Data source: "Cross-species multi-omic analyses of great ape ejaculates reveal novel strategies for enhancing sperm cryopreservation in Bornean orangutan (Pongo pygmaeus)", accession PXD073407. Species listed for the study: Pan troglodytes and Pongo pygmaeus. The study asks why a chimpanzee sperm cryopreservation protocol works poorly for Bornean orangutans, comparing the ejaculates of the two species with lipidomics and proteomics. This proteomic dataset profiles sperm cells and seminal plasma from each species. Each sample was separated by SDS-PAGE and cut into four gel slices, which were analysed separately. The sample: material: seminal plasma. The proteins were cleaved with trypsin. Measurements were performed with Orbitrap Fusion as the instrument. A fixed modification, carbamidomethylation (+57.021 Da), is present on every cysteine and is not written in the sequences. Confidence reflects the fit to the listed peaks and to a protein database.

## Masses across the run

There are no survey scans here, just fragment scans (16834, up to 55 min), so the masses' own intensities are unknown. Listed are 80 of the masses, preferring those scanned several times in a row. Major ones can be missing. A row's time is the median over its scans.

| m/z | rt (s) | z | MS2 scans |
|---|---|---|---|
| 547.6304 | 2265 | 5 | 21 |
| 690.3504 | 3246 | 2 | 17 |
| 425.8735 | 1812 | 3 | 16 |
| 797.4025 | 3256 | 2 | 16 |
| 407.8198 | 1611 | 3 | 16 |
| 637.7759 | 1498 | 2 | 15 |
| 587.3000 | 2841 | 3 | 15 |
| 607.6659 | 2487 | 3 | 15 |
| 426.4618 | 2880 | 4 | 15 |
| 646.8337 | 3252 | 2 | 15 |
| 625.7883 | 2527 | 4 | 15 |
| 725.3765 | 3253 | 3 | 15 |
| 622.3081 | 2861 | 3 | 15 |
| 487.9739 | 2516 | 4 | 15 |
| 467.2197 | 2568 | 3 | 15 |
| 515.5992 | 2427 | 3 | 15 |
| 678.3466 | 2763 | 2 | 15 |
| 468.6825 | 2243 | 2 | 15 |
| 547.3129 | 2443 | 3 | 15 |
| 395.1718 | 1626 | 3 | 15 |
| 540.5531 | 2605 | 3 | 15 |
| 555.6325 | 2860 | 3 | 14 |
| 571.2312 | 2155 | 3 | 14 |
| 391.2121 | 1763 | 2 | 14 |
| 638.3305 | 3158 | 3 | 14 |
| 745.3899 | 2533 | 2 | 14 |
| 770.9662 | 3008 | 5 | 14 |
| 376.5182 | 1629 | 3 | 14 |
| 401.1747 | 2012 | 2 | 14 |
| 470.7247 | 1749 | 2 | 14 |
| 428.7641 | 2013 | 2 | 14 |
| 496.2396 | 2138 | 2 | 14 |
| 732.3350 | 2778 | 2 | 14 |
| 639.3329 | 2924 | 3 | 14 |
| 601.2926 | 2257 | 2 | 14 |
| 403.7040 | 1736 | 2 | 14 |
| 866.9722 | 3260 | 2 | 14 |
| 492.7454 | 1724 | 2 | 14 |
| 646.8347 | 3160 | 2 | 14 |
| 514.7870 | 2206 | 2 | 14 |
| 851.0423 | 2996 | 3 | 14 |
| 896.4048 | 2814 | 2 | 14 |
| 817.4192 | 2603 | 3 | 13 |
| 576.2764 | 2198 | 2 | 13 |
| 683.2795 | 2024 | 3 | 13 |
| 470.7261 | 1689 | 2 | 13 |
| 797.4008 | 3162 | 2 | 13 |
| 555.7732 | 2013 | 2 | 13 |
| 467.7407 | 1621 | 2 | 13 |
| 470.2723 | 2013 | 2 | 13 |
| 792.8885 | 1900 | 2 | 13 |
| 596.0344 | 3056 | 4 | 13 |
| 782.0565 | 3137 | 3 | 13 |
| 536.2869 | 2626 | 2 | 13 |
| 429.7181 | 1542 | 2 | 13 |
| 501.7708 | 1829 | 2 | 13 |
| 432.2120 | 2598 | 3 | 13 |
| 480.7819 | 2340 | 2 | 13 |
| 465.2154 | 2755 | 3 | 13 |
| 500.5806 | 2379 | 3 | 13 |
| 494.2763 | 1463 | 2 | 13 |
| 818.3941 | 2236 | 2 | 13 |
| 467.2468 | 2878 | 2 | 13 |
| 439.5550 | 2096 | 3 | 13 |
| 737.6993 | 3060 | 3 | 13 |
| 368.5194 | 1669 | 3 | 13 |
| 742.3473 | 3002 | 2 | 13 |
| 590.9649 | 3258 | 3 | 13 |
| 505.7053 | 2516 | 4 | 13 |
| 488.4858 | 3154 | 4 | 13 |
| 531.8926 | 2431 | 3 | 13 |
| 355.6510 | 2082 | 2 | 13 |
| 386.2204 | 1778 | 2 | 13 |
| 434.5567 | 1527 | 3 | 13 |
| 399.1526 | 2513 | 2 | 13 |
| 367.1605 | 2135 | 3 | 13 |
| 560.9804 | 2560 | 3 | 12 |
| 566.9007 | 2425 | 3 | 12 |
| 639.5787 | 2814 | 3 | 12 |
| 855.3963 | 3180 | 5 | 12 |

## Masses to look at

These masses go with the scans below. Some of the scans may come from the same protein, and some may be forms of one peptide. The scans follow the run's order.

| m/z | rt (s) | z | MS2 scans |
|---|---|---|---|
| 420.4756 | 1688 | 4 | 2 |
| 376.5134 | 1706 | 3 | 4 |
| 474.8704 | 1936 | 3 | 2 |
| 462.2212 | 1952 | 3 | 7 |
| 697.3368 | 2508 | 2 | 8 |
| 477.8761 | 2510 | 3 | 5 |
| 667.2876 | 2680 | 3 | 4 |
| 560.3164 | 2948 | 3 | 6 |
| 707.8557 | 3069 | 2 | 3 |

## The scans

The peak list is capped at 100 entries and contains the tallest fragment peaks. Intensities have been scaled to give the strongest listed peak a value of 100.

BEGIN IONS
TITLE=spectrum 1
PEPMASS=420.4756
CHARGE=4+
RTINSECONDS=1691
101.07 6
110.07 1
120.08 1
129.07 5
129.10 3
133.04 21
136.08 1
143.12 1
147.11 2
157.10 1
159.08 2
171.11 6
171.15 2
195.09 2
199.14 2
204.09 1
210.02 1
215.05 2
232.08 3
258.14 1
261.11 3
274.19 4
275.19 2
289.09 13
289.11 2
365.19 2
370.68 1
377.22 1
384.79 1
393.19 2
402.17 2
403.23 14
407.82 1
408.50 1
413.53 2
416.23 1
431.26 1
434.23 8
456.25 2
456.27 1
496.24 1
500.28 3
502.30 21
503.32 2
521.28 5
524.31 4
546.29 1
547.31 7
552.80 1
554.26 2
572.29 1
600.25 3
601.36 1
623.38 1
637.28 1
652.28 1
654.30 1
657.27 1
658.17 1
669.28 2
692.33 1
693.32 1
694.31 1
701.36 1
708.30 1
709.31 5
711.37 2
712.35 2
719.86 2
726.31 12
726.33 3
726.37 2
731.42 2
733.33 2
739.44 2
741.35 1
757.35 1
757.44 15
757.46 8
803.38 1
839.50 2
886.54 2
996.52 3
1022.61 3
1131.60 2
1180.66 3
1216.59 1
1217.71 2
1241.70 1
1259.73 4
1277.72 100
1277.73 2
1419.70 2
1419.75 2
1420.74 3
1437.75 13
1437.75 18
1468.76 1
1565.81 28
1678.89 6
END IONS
Assignments: 147.11 = y1; 434.23 = y4; 547.31 = y5; 757.44 = y7; 1022.61 = y9; 1180.66 = y11; 1277.72 = y12; 1437.75 = y13; 1565.81 = y15; 171.11 = b2; 402.17 = b4; 129.10 = y1-H2O; 258.14 = y2-H2O; 739.44 = y7-H2O; 1259.73 = y12-H2O; 1419.75 = y13-H2O; 1420.74 = y13-NH3; 143.12 = a2; 416.23 = prec-NH3^4; 1678.89 = prec; 101.07 = internal GA-CO; 129.07 = internal GA; 232.08 = internal AC; 393.19 = internal PSAH; 521.28 = internal PSAHK; 110.07 = imm H; 133.04 = imm C(cam)
Call: IGACPSAHKPLLGTEK 99%
From: Prosaposin (CK820_G0007920, A0A2J8NUP2)

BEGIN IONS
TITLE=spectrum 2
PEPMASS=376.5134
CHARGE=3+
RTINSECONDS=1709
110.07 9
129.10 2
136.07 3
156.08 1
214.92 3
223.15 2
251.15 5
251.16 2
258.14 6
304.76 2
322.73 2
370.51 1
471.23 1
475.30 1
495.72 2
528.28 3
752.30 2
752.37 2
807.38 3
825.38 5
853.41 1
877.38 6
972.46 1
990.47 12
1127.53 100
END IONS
Assignments: 877.38 = y7; 990.47 = y8; 251.15 = b2; 129.10 = y1-H2O; 258.14 = y2-NH3; 972.46 = y8-H2O; 223.15 = a2; 370.51 = prec-H2O^3; 1127.53 = prec; 110.07 = imm H
Call: HLAELNHQK with a potassium ion in place of a proton (+37.956 Da); the site is not settled 40%
From: Prosaposin (CK820_G0007920, A0A2J8NUP2), if the peptide is right

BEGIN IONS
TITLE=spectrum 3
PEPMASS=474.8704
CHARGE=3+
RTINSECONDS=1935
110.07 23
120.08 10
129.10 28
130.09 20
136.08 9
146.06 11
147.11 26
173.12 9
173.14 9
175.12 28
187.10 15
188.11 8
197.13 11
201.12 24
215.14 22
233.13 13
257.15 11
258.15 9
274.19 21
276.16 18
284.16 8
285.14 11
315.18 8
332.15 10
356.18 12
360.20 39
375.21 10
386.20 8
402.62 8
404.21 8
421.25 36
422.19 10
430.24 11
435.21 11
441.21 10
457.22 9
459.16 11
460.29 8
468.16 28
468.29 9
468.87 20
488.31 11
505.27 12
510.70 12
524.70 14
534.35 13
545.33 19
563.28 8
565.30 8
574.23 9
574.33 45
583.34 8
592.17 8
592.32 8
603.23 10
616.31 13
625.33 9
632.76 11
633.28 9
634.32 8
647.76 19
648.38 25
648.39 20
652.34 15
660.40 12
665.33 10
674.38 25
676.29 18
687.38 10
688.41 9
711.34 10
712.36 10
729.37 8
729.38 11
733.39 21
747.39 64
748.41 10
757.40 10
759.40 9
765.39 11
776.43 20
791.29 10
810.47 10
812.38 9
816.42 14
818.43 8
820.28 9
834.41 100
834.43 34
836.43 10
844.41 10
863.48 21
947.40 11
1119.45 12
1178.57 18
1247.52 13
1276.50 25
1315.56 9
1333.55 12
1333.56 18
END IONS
Assignments: 147.11 = y1; 276.16 = y2; 188.11 = y3^2; 488.31 = y4; 435.21 = y7^2; 632.76 = y10^2; 422.19 = y10^3; 676.29 = y11^2; 820.28 = b7; 468.16 = b8^2; 524.70 = b9^2; 574.23 = b10^2; 1276.50 = b11; 129.10 = y1-H2O; 130.09 = y1-NH3; 258.15 = y2-H2O; 1247.52 = y10-NH3; 1333.56 = y11-H2O; 468.87 = prec-H2O^3; 110.07 = imm H
Call: ASHEEVEDLVEK plus a calcium ion in place of two protons (+37.947 Da), site not determined 90%
From: Galectin-3-binding protein (LGALS3BP, H2QE00)

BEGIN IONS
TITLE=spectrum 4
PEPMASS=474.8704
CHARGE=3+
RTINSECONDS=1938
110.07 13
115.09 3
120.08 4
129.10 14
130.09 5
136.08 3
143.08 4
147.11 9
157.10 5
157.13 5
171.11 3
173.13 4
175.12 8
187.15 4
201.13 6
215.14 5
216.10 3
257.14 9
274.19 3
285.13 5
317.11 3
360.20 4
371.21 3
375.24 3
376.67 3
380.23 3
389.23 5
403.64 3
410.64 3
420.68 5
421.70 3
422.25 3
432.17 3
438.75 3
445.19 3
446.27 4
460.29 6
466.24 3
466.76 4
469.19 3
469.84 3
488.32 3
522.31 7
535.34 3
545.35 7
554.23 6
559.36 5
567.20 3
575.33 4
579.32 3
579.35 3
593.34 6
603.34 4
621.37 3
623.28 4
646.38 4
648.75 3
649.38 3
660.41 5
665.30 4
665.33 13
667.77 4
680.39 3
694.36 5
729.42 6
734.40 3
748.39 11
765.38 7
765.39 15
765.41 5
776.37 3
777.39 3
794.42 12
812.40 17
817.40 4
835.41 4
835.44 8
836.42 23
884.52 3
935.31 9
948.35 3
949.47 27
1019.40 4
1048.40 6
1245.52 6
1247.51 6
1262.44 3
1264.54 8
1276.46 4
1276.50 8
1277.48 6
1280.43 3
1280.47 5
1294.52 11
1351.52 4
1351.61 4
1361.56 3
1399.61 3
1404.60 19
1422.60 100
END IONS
Assignments: 147.11 = y1; 603.34 = y5; 1264.54 = y10; 554.23 = b5; 410.64 = b7^2; 935.31 = b8; 1048.40 = b9; 1276.50 = b11; 129.10 = y1-H2O; 130.09 = y1-NH3; 376.67 = y6-H2O^2; 1247.51 = y10-NH3; 667.77 = y11-NH3^2; 1422.60 = prec; 110.07 = imm H
Call: ASHEEVEDLVEK, carrying a calcium ion in place of two protons (+37.947 Da) at an undetermined site 40%
From: Galectin-3-binding protein (LGALS3BP, H2QE00), if the peptide is right

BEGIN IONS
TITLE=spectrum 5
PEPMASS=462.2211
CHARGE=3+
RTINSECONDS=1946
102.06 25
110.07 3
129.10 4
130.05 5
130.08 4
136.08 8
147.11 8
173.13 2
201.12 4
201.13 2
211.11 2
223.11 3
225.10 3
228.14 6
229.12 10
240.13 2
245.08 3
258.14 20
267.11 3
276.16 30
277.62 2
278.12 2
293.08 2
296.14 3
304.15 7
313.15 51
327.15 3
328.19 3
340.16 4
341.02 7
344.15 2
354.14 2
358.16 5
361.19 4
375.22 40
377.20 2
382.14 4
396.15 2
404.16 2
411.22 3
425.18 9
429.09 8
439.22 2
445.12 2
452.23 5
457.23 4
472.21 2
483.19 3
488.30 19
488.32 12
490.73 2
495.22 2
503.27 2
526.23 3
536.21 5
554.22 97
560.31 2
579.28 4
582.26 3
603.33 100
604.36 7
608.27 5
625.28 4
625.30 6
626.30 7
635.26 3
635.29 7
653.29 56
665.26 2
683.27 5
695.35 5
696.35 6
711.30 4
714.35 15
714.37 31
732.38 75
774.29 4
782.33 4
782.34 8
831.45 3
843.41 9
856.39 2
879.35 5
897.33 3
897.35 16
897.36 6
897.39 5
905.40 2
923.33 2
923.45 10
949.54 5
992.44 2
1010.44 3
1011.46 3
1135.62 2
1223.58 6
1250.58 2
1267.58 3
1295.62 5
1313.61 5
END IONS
Compared with scan 3, this peptide measures about 37.95 Da lighter. Shared peaks include scan 3's y1, y2 and y4. Shifted by that mass: that scan's b7 to 782.33.
Assignments: 147.11 = y1; 276.16 = y2; 375.22 = y3; 488.30 = y4; 603.33 = y5; 732.38 = y6; 831.45 = y7; 1313.61 = y11; 296.14 = b3; 425.18 = b4; 554.22 = b5; 277.62 = b5^2; 653.29 = b6; 327.15 = b6^2; 782.33 = b7; 897.36 = b8; 1010.44 = b9; 130.08 = y1-NH3; 258.14 = y2-H2O; 714.37 = y6-H2O; 1295.62 = y11-H2O; 278.12 = b3-H2O; 536.21 = b5-H2O; 635.29 = b6-H2O; 879.35 = b8-H2O; 992.44 = b9-H2O; 526.23 = a5; 201.12 = internal EV-CO; 211.11 = internal EV-H2O; 225.10 = internal SH; 229.12 = internal EV; 245.08 = internal ED; 267.11 = internal HE; 328.19 = internal DLV; 344.15 = internal VED; 354.14 = internal SHE; 358.16 = internal EEV; 457.23 = internal VEDL; 483.19 = internal SHEE; 495.22 = internal HEEV; 102.06 = imm E; 110.07 = imm H
Call: ASHEEVEDLVEK 99%
From: Galectin-3-binding protein (LGALS3BP, H2QE00)

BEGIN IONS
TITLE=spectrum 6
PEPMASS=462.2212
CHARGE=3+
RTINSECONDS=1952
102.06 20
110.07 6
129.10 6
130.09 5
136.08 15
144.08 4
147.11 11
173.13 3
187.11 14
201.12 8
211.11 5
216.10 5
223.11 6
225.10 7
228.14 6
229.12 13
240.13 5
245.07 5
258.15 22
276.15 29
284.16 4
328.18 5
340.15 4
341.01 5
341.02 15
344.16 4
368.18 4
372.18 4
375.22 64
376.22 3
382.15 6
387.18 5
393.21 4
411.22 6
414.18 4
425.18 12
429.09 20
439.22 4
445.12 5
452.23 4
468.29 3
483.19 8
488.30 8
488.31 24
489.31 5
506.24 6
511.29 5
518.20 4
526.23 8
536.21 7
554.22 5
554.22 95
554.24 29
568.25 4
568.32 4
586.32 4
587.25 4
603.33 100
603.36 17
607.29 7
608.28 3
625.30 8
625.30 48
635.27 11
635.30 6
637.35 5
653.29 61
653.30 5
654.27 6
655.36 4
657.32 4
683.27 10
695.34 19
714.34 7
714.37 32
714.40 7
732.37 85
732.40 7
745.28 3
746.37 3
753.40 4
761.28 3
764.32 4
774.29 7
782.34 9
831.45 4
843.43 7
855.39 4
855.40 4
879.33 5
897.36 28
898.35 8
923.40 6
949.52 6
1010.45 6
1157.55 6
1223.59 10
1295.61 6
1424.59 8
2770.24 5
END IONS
Same precursor as scan 5 and at about the same time. The peaks in common include that scan's b9, y1, y2, y3, y4, y5, y6 and y7.
Assignments: 147.11 = y1; 276.15 = y2; 375.22 = y3; 488.31 = y4; 603.33 = y5; 732.37 = y6; 831.45 = y7; 657.32 = y11^2; 425.18 = b4; 554.22 = b5; 653.29 = b6; 782.34 = b7; 897.36 = b8; 1010.45 = b9; 129.10 = y1-H2O; 130.09 = y1-NH3; 258.15 = y2-H2O; 586.32 = y5-NH3; 714.37 = y6-H2O; 1295.61 = y11-H2O; 536.21 = b5-H2O; 635.27 = b6-H2O; 764.32 = b7-H2O; 879.33 = b8-H2O; 526.23 = a5; 201.12 = internal EV-CO; 211.11 = internal EV-H2O; 225.10 = internal SH; 229.12 = internal EV; 328.18 = internal DLV; 102.06 = imm E; 110.07 = imm H
Call: ASHEEVEDLVEK 99%
From: Galectin-3-binding protein (LGALS3BP, H2QE00)

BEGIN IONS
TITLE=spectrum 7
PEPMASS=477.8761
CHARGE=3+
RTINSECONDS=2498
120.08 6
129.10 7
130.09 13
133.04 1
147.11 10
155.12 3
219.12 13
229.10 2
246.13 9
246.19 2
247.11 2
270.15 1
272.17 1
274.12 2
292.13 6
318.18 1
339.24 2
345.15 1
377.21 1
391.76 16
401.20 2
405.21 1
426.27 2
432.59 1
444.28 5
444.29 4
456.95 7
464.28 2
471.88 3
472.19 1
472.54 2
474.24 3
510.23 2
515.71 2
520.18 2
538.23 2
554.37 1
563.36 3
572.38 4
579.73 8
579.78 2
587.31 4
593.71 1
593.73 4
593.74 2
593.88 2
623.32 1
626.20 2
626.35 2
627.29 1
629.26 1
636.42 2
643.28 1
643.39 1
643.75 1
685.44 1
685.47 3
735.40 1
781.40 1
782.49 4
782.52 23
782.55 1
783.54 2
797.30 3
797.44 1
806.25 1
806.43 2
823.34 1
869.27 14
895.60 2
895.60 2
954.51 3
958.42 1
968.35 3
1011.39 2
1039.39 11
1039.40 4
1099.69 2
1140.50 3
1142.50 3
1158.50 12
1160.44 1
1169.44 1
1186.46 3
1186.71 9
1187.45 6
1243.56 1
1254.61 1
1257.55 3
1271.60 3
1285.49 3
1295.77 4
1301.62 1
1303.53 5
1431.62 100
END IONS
Assignments: 147.11 = y1; 464.28 = y4; 563.36 = y5; 735.40 = y7; 806.43 = y8; 1158.50 = y11; 1271.60 = y12; 274.12 = b2; 345.15 = b3; 626.20 = b5; 869.27 = b8; 968.35 = b9; 1039.39 = b10; 1186.46 = b11; 129.10 = y1-H2O; 130.09 = y1-NH3; 1140.50 = y11-H2O; 627.29 = y12-H2O^2; 1169.44 = b11-NH3; 133.04 = a1; 246.13 = a2; 471.88 = prec-H2O^3; 1431.62 = prec; 318.18 = internal VAF; 120.08 = imm F
Call: CLAENAGDVAFVK plus a potassium ion in place of a proton (+37.956 Da), site not determined 90%
From: Lactotransferrin (CK820_G0005229, A0A2J8PAE9)

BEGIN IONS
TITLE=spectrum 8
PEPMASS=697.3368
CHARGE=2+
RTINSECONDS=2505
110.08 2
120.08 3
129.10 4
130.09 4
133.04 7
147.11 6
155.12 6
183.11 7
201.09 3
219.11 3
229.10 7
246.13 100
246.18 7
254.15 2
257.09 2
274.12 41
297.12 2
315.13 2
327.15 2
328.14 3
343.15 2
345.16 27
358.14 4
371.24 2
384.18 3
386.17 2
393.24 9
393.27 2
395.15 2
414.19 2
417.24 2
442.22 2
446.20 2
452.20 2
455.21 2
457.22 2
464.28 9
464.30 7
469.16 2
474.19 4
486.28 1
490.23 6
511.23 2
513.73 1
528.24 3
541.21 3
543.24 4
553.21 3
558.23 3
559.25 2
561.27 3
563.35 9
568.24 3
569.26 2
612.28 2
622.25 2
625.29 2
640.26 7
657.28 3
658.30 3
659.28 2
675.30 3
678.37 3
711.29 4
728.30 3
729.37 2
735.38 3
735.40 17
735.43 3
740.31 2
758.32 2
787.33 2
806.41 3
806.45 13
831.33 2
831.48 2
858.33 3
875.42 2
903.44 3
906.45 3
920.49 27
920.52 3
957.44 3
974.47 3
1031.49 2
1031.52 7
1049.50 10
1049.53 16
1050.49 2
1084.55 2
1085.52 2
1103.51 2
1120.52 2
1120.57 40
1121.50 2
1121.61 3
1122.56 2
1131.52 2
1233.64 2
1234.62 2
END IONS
Relative to scan 7, this peptide measures about 37.95 Da lighter. Shared peaks include that scan's b2, b3, y1, y4, y5, y7 and y8. Shifted by that mass: scan 7's b8 to 831.33, y11 to 1120.57, y12 to 1233.64.
Assignments: 147.11 = y1; 246.18 = y2; 393.24 = y3; 464.28 = y4; 563.35 = y5; 678.37 = y6; 735.40 = y7; 806.45 = y8; 920.49 = y9; 1049.53 = y10; 1120.57 = y11; 1233.64 = y12; 274.12 = b2; 345.16 = b3; 659.28 = b6; 831.33 = b8; 129.10 = y1-H2O; 903.44 = y9-NH3; 1031.52 = y10-H2O; 327.15 = b3-H2O; 133.04 = a1; 246.13 = a2; 219.11 = internal AF; 297.12 = internal AEN-H2O; 315.13 = internal AEN; 120.08 = imm F
Call: CLAENAGDVAFVK 99%
From: Lactotransferrin (CK820_G0005229, A0A2J8PAE9)

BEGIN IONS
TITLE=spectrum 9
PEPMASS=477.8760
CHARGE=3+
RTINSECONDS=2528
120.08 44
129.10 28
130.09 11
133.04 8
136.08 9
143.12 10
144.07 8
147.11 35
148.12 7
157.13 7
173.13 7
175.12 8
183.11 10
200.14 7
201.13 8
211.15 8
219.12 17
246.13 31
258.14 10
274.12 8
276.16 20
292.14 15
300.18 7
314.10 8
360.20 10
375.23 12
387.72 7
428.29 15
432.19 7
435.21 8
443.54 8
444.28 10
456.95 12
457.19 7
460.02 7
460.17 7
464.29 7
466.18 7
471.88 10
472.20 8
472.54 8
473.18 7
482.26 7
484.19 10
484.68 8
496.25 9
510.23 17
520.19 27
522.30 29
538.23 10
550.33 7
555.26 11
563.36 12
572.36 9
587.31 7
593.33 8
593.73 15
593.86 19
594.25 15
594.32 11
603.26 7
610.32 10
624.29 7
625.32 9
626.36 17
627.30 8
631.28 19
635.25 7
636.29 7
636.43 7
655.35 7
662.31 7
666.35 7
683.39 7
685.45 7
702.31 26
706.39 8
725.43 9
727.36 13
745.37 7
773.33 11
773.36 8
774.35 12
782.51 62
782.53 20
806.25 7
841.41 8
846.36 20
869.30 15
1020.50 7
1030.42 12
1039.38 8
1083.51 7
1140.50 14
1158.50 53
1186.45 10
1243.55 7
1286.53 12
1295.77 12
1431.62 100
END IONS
Compared with scan 8, this peptide measures about 37.95 Da heavier. Shared peaks include that scan's b2, y1, y4 and y5. Shifted by that mass: scan 8's y7 to 773.36, y11 to 1158.50.
Assignments: 147.11 = y1; 464.29 = y4; 563.36 = y5; 773.36 = y7; 1158.50 = y11; 636.29 = y12^2; 274.12 = b2; 1039.38 = b10; 1186.45 = b11; 129.10 = y1-H2O; 130.09 = y1-NH3; 1140.50 = y11-H2O; 627.30 = y12-H2O^2; 133.04 = a1; 246.13 = a2; 471.88 = prec-H2O^3; 472.20 = prec-NH3^3; 1431.62 = prec; 120.08 = imm F
Call: CLAENAGDVAFVK + a calcium ion in place of two protons (+37.947 Da) (site open) 90%
From: Lactotransferrin (CK820_G0005229, A0A2J8PAE9)

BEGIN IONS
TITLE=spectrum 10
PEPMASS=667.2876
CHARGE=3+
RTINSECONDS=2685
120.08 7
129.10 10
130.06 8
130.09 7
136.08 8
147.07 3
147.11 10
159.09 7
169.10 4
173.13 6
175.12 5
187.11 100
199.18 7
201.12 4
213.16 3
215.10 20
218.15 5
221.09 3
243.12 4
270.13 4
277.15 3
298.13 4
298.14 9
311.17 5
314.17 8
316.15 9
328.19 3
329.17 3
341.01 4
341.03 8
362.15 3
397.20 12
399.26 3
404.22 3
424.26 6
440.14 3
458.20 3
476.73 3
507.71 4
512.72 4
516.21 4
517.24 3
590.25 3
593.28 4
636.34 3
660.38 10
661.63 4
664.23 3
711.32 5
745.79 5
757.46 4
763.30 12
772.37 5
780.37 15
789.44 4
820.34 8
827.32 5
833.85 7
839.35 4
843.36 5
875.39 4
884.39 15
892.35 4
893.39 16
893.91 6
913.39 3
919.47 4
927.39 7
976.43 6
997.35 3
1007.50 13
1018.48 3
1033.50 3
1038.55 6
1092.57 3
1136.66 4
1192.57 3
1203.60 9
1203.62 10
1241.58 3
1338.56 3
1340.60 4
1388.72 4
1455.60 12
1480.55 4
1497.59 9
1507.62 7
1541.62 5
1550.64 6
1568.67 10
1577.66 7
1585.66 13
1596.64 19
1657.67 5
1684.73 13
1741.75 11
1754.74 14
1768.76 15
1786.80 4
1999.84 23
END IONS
Assignments: 147.11 = y1; 218.15 = y2; 404.22 = y3; 976.43 = y9; 1585.66 = y14; 1684.73 = y15; 893.39 = y16^2; 215.10 = b2; 316.15 = b3; 1596.64 = b15; 129.10 = y1-H2O; 130.09 = y1-NH3; 201.12 = y2-NH3; 833.85 = y15-H2O^2; 1768.76 = y16-NH3; 884.39 = y16-H2O^2; 298.14 = b3-H2O; 397.20 = b4-H2O; 1507.62 = b14-H2O; 187.11 = a2; 159.09 = imm W
Call: DVTVLQNTDGNNSEAWAK plus a calcium ion in place of two protons (+37.947 Da), site not determined 40%
From: Lactotransferrin (CK820_G0005229, A0A2J8PAE9), if the peptide is right

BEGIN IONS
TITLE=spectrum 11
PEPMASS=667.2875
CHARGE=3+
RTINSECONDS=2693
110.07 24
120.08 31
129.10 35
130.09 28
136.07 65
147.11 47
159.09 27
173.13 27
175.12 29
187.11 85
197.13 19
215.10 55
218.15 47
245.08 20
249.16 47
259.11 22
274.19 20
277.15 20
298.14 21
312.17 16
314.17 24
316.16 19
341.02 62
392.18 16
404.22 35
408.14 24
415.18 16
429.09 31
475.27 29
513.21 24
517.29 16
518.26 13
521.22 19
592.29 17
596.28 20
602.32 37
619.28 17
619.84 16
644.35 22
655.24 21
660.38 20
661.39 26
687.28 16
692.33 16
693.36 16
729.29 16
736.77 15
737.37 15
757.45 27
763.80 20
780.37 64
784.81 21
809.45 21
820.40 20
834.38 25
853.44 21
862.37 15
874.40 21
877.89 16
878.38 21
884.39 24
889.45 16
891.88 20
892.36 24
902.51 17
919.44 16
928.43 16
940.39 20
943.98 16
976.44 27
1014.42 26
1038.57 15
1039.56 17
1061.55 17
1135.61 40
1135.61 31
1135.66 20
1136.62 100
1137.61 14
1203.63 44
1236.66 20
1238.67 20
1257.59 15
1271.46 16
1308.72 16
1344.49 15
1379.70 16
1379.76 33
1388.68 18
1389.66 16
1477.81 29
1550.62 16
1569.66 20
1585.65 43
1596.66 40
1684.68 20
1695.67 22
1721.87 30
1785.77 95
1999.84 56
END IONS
Assignments: 147.11 = y1; 218.15 = y2; 404.22 = y3; 475.27 = y4; 919.44 = y8; 976.44 = y9; 1344.49 = y12; 736.77 = y13^2; 1585.65 = y14; 1785.77 = y16; 215.10 = b2; 1596.66 = b15; 129.10 = y1-H2O; 784.81 = y14-NH3^2; 884.39 = y16-H2O^2; 298.14 = b3-H2O; 853.44 = b8-H2O
Call: DVTVLQNTDGNNSEAWAK with a calcium ion in place of two protons (+37.947 Da); the site is not settled 90%
From: Lactotransferrin (CK820_G0005229, A0A2J8PAE9)

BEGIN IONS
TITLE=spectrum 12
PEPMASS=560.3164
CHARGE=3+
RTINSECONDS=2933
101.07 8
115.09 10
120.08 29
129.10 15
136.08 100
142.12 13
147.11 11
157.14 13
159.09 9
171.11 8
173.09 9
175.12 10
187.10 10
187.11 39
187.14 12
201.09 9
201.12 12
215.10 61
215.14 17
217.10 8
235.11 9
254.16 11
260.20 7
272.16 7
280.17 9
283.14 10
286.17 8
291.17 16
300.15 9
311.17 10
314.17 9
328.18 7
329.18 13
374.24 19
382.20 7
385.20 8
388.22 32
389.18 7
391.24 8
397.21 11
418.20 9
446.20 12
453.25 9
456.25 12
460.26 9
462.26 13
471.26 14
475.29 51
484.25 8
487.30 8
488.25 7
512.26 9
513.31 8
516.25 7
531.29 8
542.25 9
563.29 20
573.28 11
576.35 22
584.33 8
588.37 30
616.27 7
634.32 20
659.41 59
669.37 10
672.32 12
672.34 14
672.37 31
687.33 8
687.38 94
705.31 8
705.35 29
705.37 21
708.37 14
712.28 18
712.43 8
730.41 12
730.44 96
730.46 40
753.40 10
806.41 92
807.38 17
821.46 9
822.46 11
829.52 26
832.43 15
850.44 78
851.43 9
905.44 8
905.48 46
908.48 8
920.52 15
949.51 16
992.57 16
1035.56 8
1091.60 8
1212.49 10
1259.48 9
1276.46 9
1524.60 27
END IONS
Assignments: 147.11 = y1; 374.24 = y3; 475.29 = y4; 588.37 = y5; 659.41 = y6; 730.44 = y7; 829.52 = y8; 992.57 = y9; 462.26 = b4; 280.17 = b5^2; 687.38 = b6; 850.44 = b7; 949.51 = b8; 1091.60 = b10; 129.10 = y1-H2O; 712.43 = y7-H2O; 388.22 = b3-NH3; 669.37 = b6-H2O; 832.43 = b7-H2O; 283.14 = internal GPQ; 311.17 = internal ITN-H2O; 329.18 = internal ITN; 446.20 = internal GPQY; 488.25 = internal PQYV; 101.07 = imm Q; 136.08 = imm Y
Call: KYLGPQYVAAITNLK 99%
From: Lactotransferrin (CK820_G0005229, A0A2J8PAE9)

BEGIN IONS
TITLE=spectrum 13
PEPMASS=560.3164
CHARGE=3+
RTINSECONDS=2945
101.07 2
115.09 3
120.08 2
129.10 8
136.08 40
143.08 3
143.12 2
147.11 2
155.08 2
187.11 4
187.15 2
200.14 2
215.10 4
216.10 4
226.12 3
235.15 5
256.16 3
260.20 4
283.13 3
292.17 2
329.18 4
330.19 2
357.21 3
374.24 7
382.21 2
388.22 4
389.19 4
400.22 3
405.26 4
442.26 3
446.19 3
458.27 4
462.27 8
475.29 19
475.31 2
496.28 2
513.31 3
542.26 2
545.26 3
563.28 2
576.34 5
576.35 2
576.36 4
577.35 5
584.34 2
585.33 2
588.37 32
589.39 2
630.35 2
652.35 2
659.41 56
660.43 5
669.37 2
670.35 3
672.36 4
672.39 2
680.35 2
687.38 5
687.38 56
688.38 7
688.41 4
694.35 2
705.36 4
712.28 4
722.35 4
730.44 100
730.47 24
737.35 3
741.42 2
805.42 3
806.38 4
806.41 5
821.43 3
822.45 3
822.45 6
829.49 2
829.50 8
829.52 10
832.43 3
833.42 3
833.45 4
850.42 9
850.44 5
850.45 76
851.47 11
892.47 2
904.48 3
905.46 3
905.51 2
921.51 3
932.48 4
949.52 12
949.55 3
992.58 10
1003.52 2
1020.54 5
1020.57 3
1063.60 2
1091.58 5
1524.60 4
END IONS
Same precursor as scan 12 and at about the same time. Shared peaks include that scan's y1, y3, y4, y5, y6, y7, y8 and y9.
Assignments: 147.11 = y1; 260.20 = y2; 374.24 = y3; 475.29 = y4; 588.37 = y5; 659.41 = y6; 730.44 = y7; 829.52 = y8; 992.58 = y9; 292.17 = b2; 405.26 = b3; 462.27 = b4; 687.38 = b6; 850.45 = b7; 949.52 = b8; 1020.57 = b9; 1091.58 = b10; 129.10 = y1-H2O; 357.21 = y3-NH3; 458.27 = y4-NH3; 388.22 = b3-NH3; 669.37 = b6-H2O; 670.35 = b6-NH3; 832.43 = b7-H2O; 833.42 = b7-NH3; 932.48 = b8-NH3; 1003.52 = b9-NH3; 822.45 = a7; 155.08 = internal GP; 226.12 = internal PQ; 256.16 = internal AAI; 329.18 = internal ITN; 442.26 = internal ITNL; 101.07 = imm Q; 136.08 = imm Y
Call: KYLGPQYVAAITNLK 99%
From: Lactotransferrin (CK820_G0005229, A0A2J8PAE9)

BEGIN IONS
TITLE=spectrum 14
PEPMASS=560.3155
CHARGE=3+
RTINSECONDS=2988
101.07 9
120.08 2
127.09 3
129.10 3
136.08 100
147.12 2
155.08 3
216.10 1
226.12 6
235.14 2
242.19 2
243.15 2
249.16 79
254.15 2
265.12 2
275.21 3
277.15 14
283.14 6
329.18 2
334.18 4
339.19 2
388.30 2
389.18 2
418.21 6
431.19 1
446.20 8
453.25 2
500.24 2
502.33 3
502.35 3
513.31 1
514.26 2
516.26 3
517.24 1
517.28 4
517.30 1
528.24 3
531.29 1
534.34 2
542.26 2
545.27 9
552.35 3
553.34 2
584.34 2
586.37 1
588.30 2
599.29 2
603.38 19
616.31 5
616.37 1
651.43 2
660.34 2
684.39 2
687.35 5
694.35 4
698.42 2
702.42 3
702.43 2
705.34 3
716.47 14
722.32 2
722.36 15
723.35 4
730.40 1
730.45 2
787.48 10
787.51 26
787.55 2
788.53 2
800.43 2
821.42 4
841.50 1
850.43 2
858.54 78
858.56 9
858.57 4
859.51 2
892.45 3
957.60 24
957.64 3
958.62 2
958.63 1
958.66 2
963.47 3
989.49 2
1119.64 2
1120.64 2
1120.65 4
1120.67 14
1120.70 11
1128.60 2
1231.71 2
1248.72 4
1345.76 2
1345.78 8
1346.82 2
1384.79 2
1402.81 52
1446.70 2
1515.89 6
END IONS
Assignments: 275.21 = y2; 388.30 = y3; 502.33 = y4; 603.38 = y5; 716.47 = y6; 787.51 = y7; 858.54 = y8; 957.60 = y9; 1120.67 = y10; 1248.72 = y11; 1345.78 = y12; 1402.81 = y13; 1515.89 = y14; 277.15 = b2; 334.18 = b3; 722.36 = b6; 821.42 = b7; 892.45 = b8; 129.10 = y1-H2O; 586.37 = y5-NH3; 841.50 = y8-NH3; 1231.71 = y11-NH3; 1384.79 = y13-H2O; 542.26 = b5-NH3; 249.16 = a2; 155.08 = internal GP; 216.10 = internal TN; 226.12 = internal PQ; 242.19 = internal LK; 329.18 = internal ITN; 389.18 = internal PQY; 446.20 = internal GPQY; 136.08 = imm Y
Call: YLGPQYVAAITNLKK 99%
From: Lactotransferrin (CK820_G0005229, A0A2J8PAE9)

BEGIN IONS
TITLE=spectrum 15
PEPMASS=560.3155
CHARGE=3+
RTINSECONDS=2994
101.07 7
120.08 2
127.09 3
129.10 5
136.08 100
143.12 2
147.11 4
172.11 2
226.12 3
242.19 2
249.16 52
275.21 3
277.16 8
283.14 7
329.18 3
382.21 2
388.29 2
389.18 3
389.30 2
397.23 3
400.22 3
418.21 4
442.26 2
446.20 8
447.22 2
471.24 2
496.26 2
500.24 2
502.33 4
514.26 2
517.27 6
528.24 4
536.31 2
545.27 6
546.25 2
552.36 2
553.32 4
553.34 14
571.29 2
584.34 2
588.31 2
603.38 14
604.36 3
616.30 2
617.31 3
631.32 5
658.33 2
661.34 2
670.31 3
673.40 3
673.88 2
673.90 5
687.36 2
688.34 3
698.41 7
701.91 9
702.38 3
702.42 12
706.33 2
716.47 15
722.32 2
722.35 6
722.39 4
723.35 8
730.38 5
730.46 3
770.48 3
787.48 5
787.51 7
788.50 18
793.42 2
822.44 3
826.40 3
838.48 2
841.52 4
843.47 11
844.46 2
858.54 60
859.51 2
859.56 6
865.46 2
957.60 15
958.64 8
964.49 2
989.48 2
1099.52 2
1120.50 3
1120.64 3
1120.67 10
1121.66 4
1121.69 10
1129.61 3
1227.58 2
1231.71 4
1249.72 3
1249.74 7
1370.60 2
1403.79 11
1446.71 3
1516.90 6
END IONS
The same precursor as scan 14 and at about the same time. Shared peaks include scan 14's y3, y4, y5, y6, y7, y8, y9 and y10.
Assignments: 147.11 = y1; 275.21 = y2; 388.29 = y3; 502.33 = y4; 603.38 = y5; 716.47 = y6; 787.51 = y7; 858.54 = y8; 957.60 = y9; 1120.67 = y10; 673.40 = y12^2; 701.91 = y13^2; 277.16 = b2; 722.35 = b6; 770.48 = y7-NH3; 841.52 = y8-NH3; 1231.71 = y11-NH3; 249.16 = a2; 226.12 = internal PQ; 242.19 = internal LK; 283.14 = internal GPQ; 329.18 = internal ITN; 389.18 = internal PQY; 400.22 = internal AITN; 442.26 = internal ITNL; 446.20 = internal GPQY; 101.07 = imm Q; 136.08 = imm Y; 702.42 = y13^2 M+1
Call: YLGPQYVAAITNLKK 99%
From: Lactotransferrin (CK820_G0005229, A0A2J8PAE9)

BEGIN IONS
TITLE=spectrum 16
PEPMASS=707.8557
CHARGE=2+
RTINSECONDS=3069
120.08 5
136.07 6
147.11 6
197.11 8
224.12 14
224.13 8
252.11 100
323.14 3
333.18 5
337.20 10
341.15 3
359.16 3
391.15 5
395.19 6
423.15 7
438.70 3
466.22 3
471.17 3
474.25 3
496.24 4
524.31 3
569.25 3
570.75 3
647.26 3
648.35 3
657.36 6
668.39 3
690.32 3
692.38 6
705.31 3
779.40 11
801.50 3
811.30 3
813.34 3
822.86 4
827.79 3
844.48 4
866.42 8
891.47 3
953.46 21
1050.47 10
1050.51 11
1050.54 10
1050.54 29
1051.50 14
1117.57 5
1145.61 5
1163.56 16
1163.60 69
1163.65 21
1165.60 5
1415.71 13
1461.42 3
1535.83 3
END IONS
Assignments: none
Call: no reliable match

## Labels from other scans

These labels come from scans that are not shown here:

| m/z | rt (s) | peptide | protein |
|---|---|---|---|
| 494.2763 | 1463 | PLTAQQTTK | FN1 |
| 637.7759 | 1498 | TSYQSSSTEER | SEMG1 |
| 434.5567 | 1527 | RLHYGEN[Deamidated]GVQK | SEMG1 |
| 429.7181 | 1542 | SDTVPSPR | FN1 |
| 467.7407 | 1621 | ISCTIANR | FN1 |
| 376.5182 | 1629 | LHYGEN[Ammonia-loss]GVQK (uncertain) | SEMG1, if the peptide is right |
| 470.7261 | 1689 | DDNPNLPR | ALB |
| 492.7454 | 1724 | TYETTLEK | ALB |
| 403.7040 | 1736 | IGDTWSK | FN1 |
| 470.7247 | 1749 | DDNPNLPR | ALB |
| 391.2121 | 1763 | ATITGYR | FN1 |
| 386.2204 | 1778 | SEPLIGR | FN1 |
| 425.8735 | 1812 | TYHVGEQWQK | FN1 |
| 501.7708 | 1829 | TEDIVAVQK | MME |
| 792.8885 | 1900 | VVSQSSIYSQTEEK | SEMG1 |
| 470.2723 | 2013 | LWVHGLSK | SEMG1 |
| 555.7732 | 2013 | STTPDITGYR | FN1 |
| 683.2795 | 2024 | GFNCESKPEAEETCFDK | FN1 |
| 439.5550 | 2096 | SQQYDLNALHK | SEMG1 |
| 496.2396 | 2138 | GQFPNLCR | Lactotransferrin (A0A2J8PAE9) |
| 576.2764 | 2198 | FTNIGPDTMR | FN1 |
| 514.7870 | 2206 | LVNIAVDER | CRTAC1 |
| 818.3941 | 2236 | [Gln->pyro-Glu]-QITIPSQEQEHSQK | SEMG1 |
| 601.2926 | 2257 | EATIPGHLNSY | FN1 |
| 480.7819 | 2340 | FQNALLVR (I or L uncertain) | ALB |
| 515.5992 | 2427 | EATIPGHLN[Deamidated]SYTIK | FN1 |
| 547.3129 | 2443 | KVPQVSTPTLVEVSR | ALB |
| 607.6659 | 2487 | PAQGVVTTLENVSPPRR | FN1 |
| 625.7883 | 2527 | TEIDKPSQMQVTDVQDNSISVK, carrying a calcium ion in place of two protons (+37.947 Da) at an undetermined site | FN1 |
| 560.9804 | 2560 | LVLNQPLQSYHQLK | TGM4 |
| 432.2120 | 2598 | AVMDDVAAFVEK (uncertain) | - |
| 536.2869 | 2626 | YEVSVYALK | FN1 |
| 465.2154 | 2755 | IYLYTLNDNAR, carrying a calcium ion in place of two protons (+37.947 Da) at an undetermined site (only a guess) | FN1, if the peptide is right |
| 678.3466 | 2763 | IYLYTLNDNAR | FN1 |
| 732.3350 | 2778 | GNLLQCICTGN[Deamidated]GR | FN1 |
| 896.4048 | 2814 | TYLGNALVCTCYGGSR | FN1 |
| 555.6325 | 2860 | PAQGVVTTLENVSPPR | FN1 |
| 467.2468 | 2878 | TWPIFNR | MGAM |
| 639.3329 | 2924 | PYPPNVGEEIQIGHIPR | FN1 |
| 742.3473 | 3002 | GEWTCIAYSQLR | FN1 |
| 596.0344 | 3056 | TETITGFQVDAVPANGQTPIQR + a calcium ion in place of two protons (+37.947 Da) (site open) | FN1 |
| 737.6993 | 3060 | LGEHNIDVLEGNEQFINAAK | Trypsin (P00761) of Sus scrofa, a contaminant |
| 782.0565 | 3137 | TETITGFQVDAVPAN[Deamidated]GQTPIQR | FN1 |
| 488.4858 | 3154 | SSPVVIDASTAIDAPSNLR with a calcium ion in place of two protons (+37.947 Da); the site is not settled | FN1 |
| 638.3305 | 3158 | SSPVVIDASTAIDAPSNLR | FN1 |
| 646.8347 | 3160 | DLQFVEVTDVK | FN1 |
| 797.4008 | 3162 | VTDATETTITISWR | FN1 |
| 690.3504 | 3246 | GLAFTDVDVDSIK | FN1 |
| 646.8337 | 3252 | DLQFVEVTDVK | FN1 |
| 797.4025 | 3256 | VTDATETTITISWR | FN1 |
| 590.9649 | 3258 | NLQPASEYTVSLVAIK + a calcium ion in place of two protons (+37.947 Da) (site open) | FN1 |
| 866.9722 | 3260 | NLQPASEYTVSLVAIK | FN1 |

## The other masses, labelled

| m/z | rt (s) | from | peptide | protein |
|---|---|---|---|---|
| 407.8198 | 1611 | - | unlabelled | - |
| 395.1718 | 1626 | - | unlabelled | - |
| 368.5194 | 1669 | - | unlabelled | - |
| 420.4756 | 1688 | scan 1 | IGACPSAHKPLLGTEK | Prosaposin (A0A2J8NUP2) |
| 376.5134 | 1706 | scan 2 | HLAELNHQK, carrying a potassium ion in place of a proton (+37.956 Da) at an undetermined site (only a guess) | Prosaposin (A0A2J8NUP2), if the peptide is right |
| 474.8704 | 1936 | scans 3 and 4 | ASHEEVEDLVEK with a calcium ion in place of two protons (+37.947 Da); the site is not settled | LGALS3BP |
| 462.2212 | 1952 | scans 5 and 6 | ASHEEVEDLVEK | LGALS3BP |
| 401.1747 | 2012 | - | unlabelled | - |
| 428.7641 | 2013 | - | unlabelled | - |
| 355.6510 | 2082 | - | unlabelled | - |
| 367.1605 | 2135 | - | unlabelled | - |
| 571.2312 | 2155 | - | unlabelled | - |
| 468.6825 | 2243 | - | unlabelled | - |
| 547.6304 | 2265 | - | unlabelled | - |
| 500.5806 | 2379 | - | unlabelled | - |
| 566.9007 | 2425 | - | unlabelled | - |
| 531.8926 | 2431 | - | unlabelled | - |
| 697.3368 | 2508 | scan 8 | CLAENAGDVAFVK | Lactotransferrin (A0A2J8PAE9) |
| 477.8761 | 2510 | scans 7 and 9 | CLAENAGDVAFVK and a potassium ion in place of a proton (+37.956 Da), position not fixed by the fragments | Lactotransferrin (A0A2J8PAE9) |
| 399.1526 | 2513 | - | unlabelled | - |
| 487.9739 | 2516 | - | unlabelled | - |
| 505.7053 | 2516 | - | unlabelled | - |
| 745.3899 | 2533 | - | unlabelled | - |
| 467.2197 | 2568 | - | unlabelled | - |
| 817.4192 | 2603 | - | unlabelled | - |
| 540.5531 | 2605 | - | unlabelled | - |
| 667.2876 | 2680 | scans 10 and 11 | DVTVLQNTDGNNSEAWAK with a calcium ion in place of two protons (+37.947 Da); the site is not settled | Lactotransferrin (A0A2J8PAE9) |
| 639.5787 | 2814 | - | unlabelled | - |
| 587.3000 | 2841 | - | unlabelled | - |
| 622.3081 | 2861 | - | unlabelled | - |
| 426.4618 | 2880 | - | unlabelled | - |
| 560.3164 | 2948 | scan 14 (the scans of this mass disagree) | YLGPQYVAAITNLKK | Lactotransferrin (A0A2J8PAE9) |
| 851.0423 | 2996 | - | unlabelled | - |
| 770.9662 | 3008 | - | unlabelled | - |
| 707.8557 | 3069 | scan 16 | unlabelled | - |
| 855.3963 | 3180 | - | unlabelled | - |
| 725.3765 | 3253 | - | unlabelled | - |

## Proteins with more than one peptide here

- Scans 7, 8, 9, 11, 12, 13, 14 and 15: 4 peptides of Lactotransferrin (CK820_G0005229, A0A2J8PAE9). These scans cover residues 565-595 and 692-707 of its 722 residues. Scan 10 may belong here too.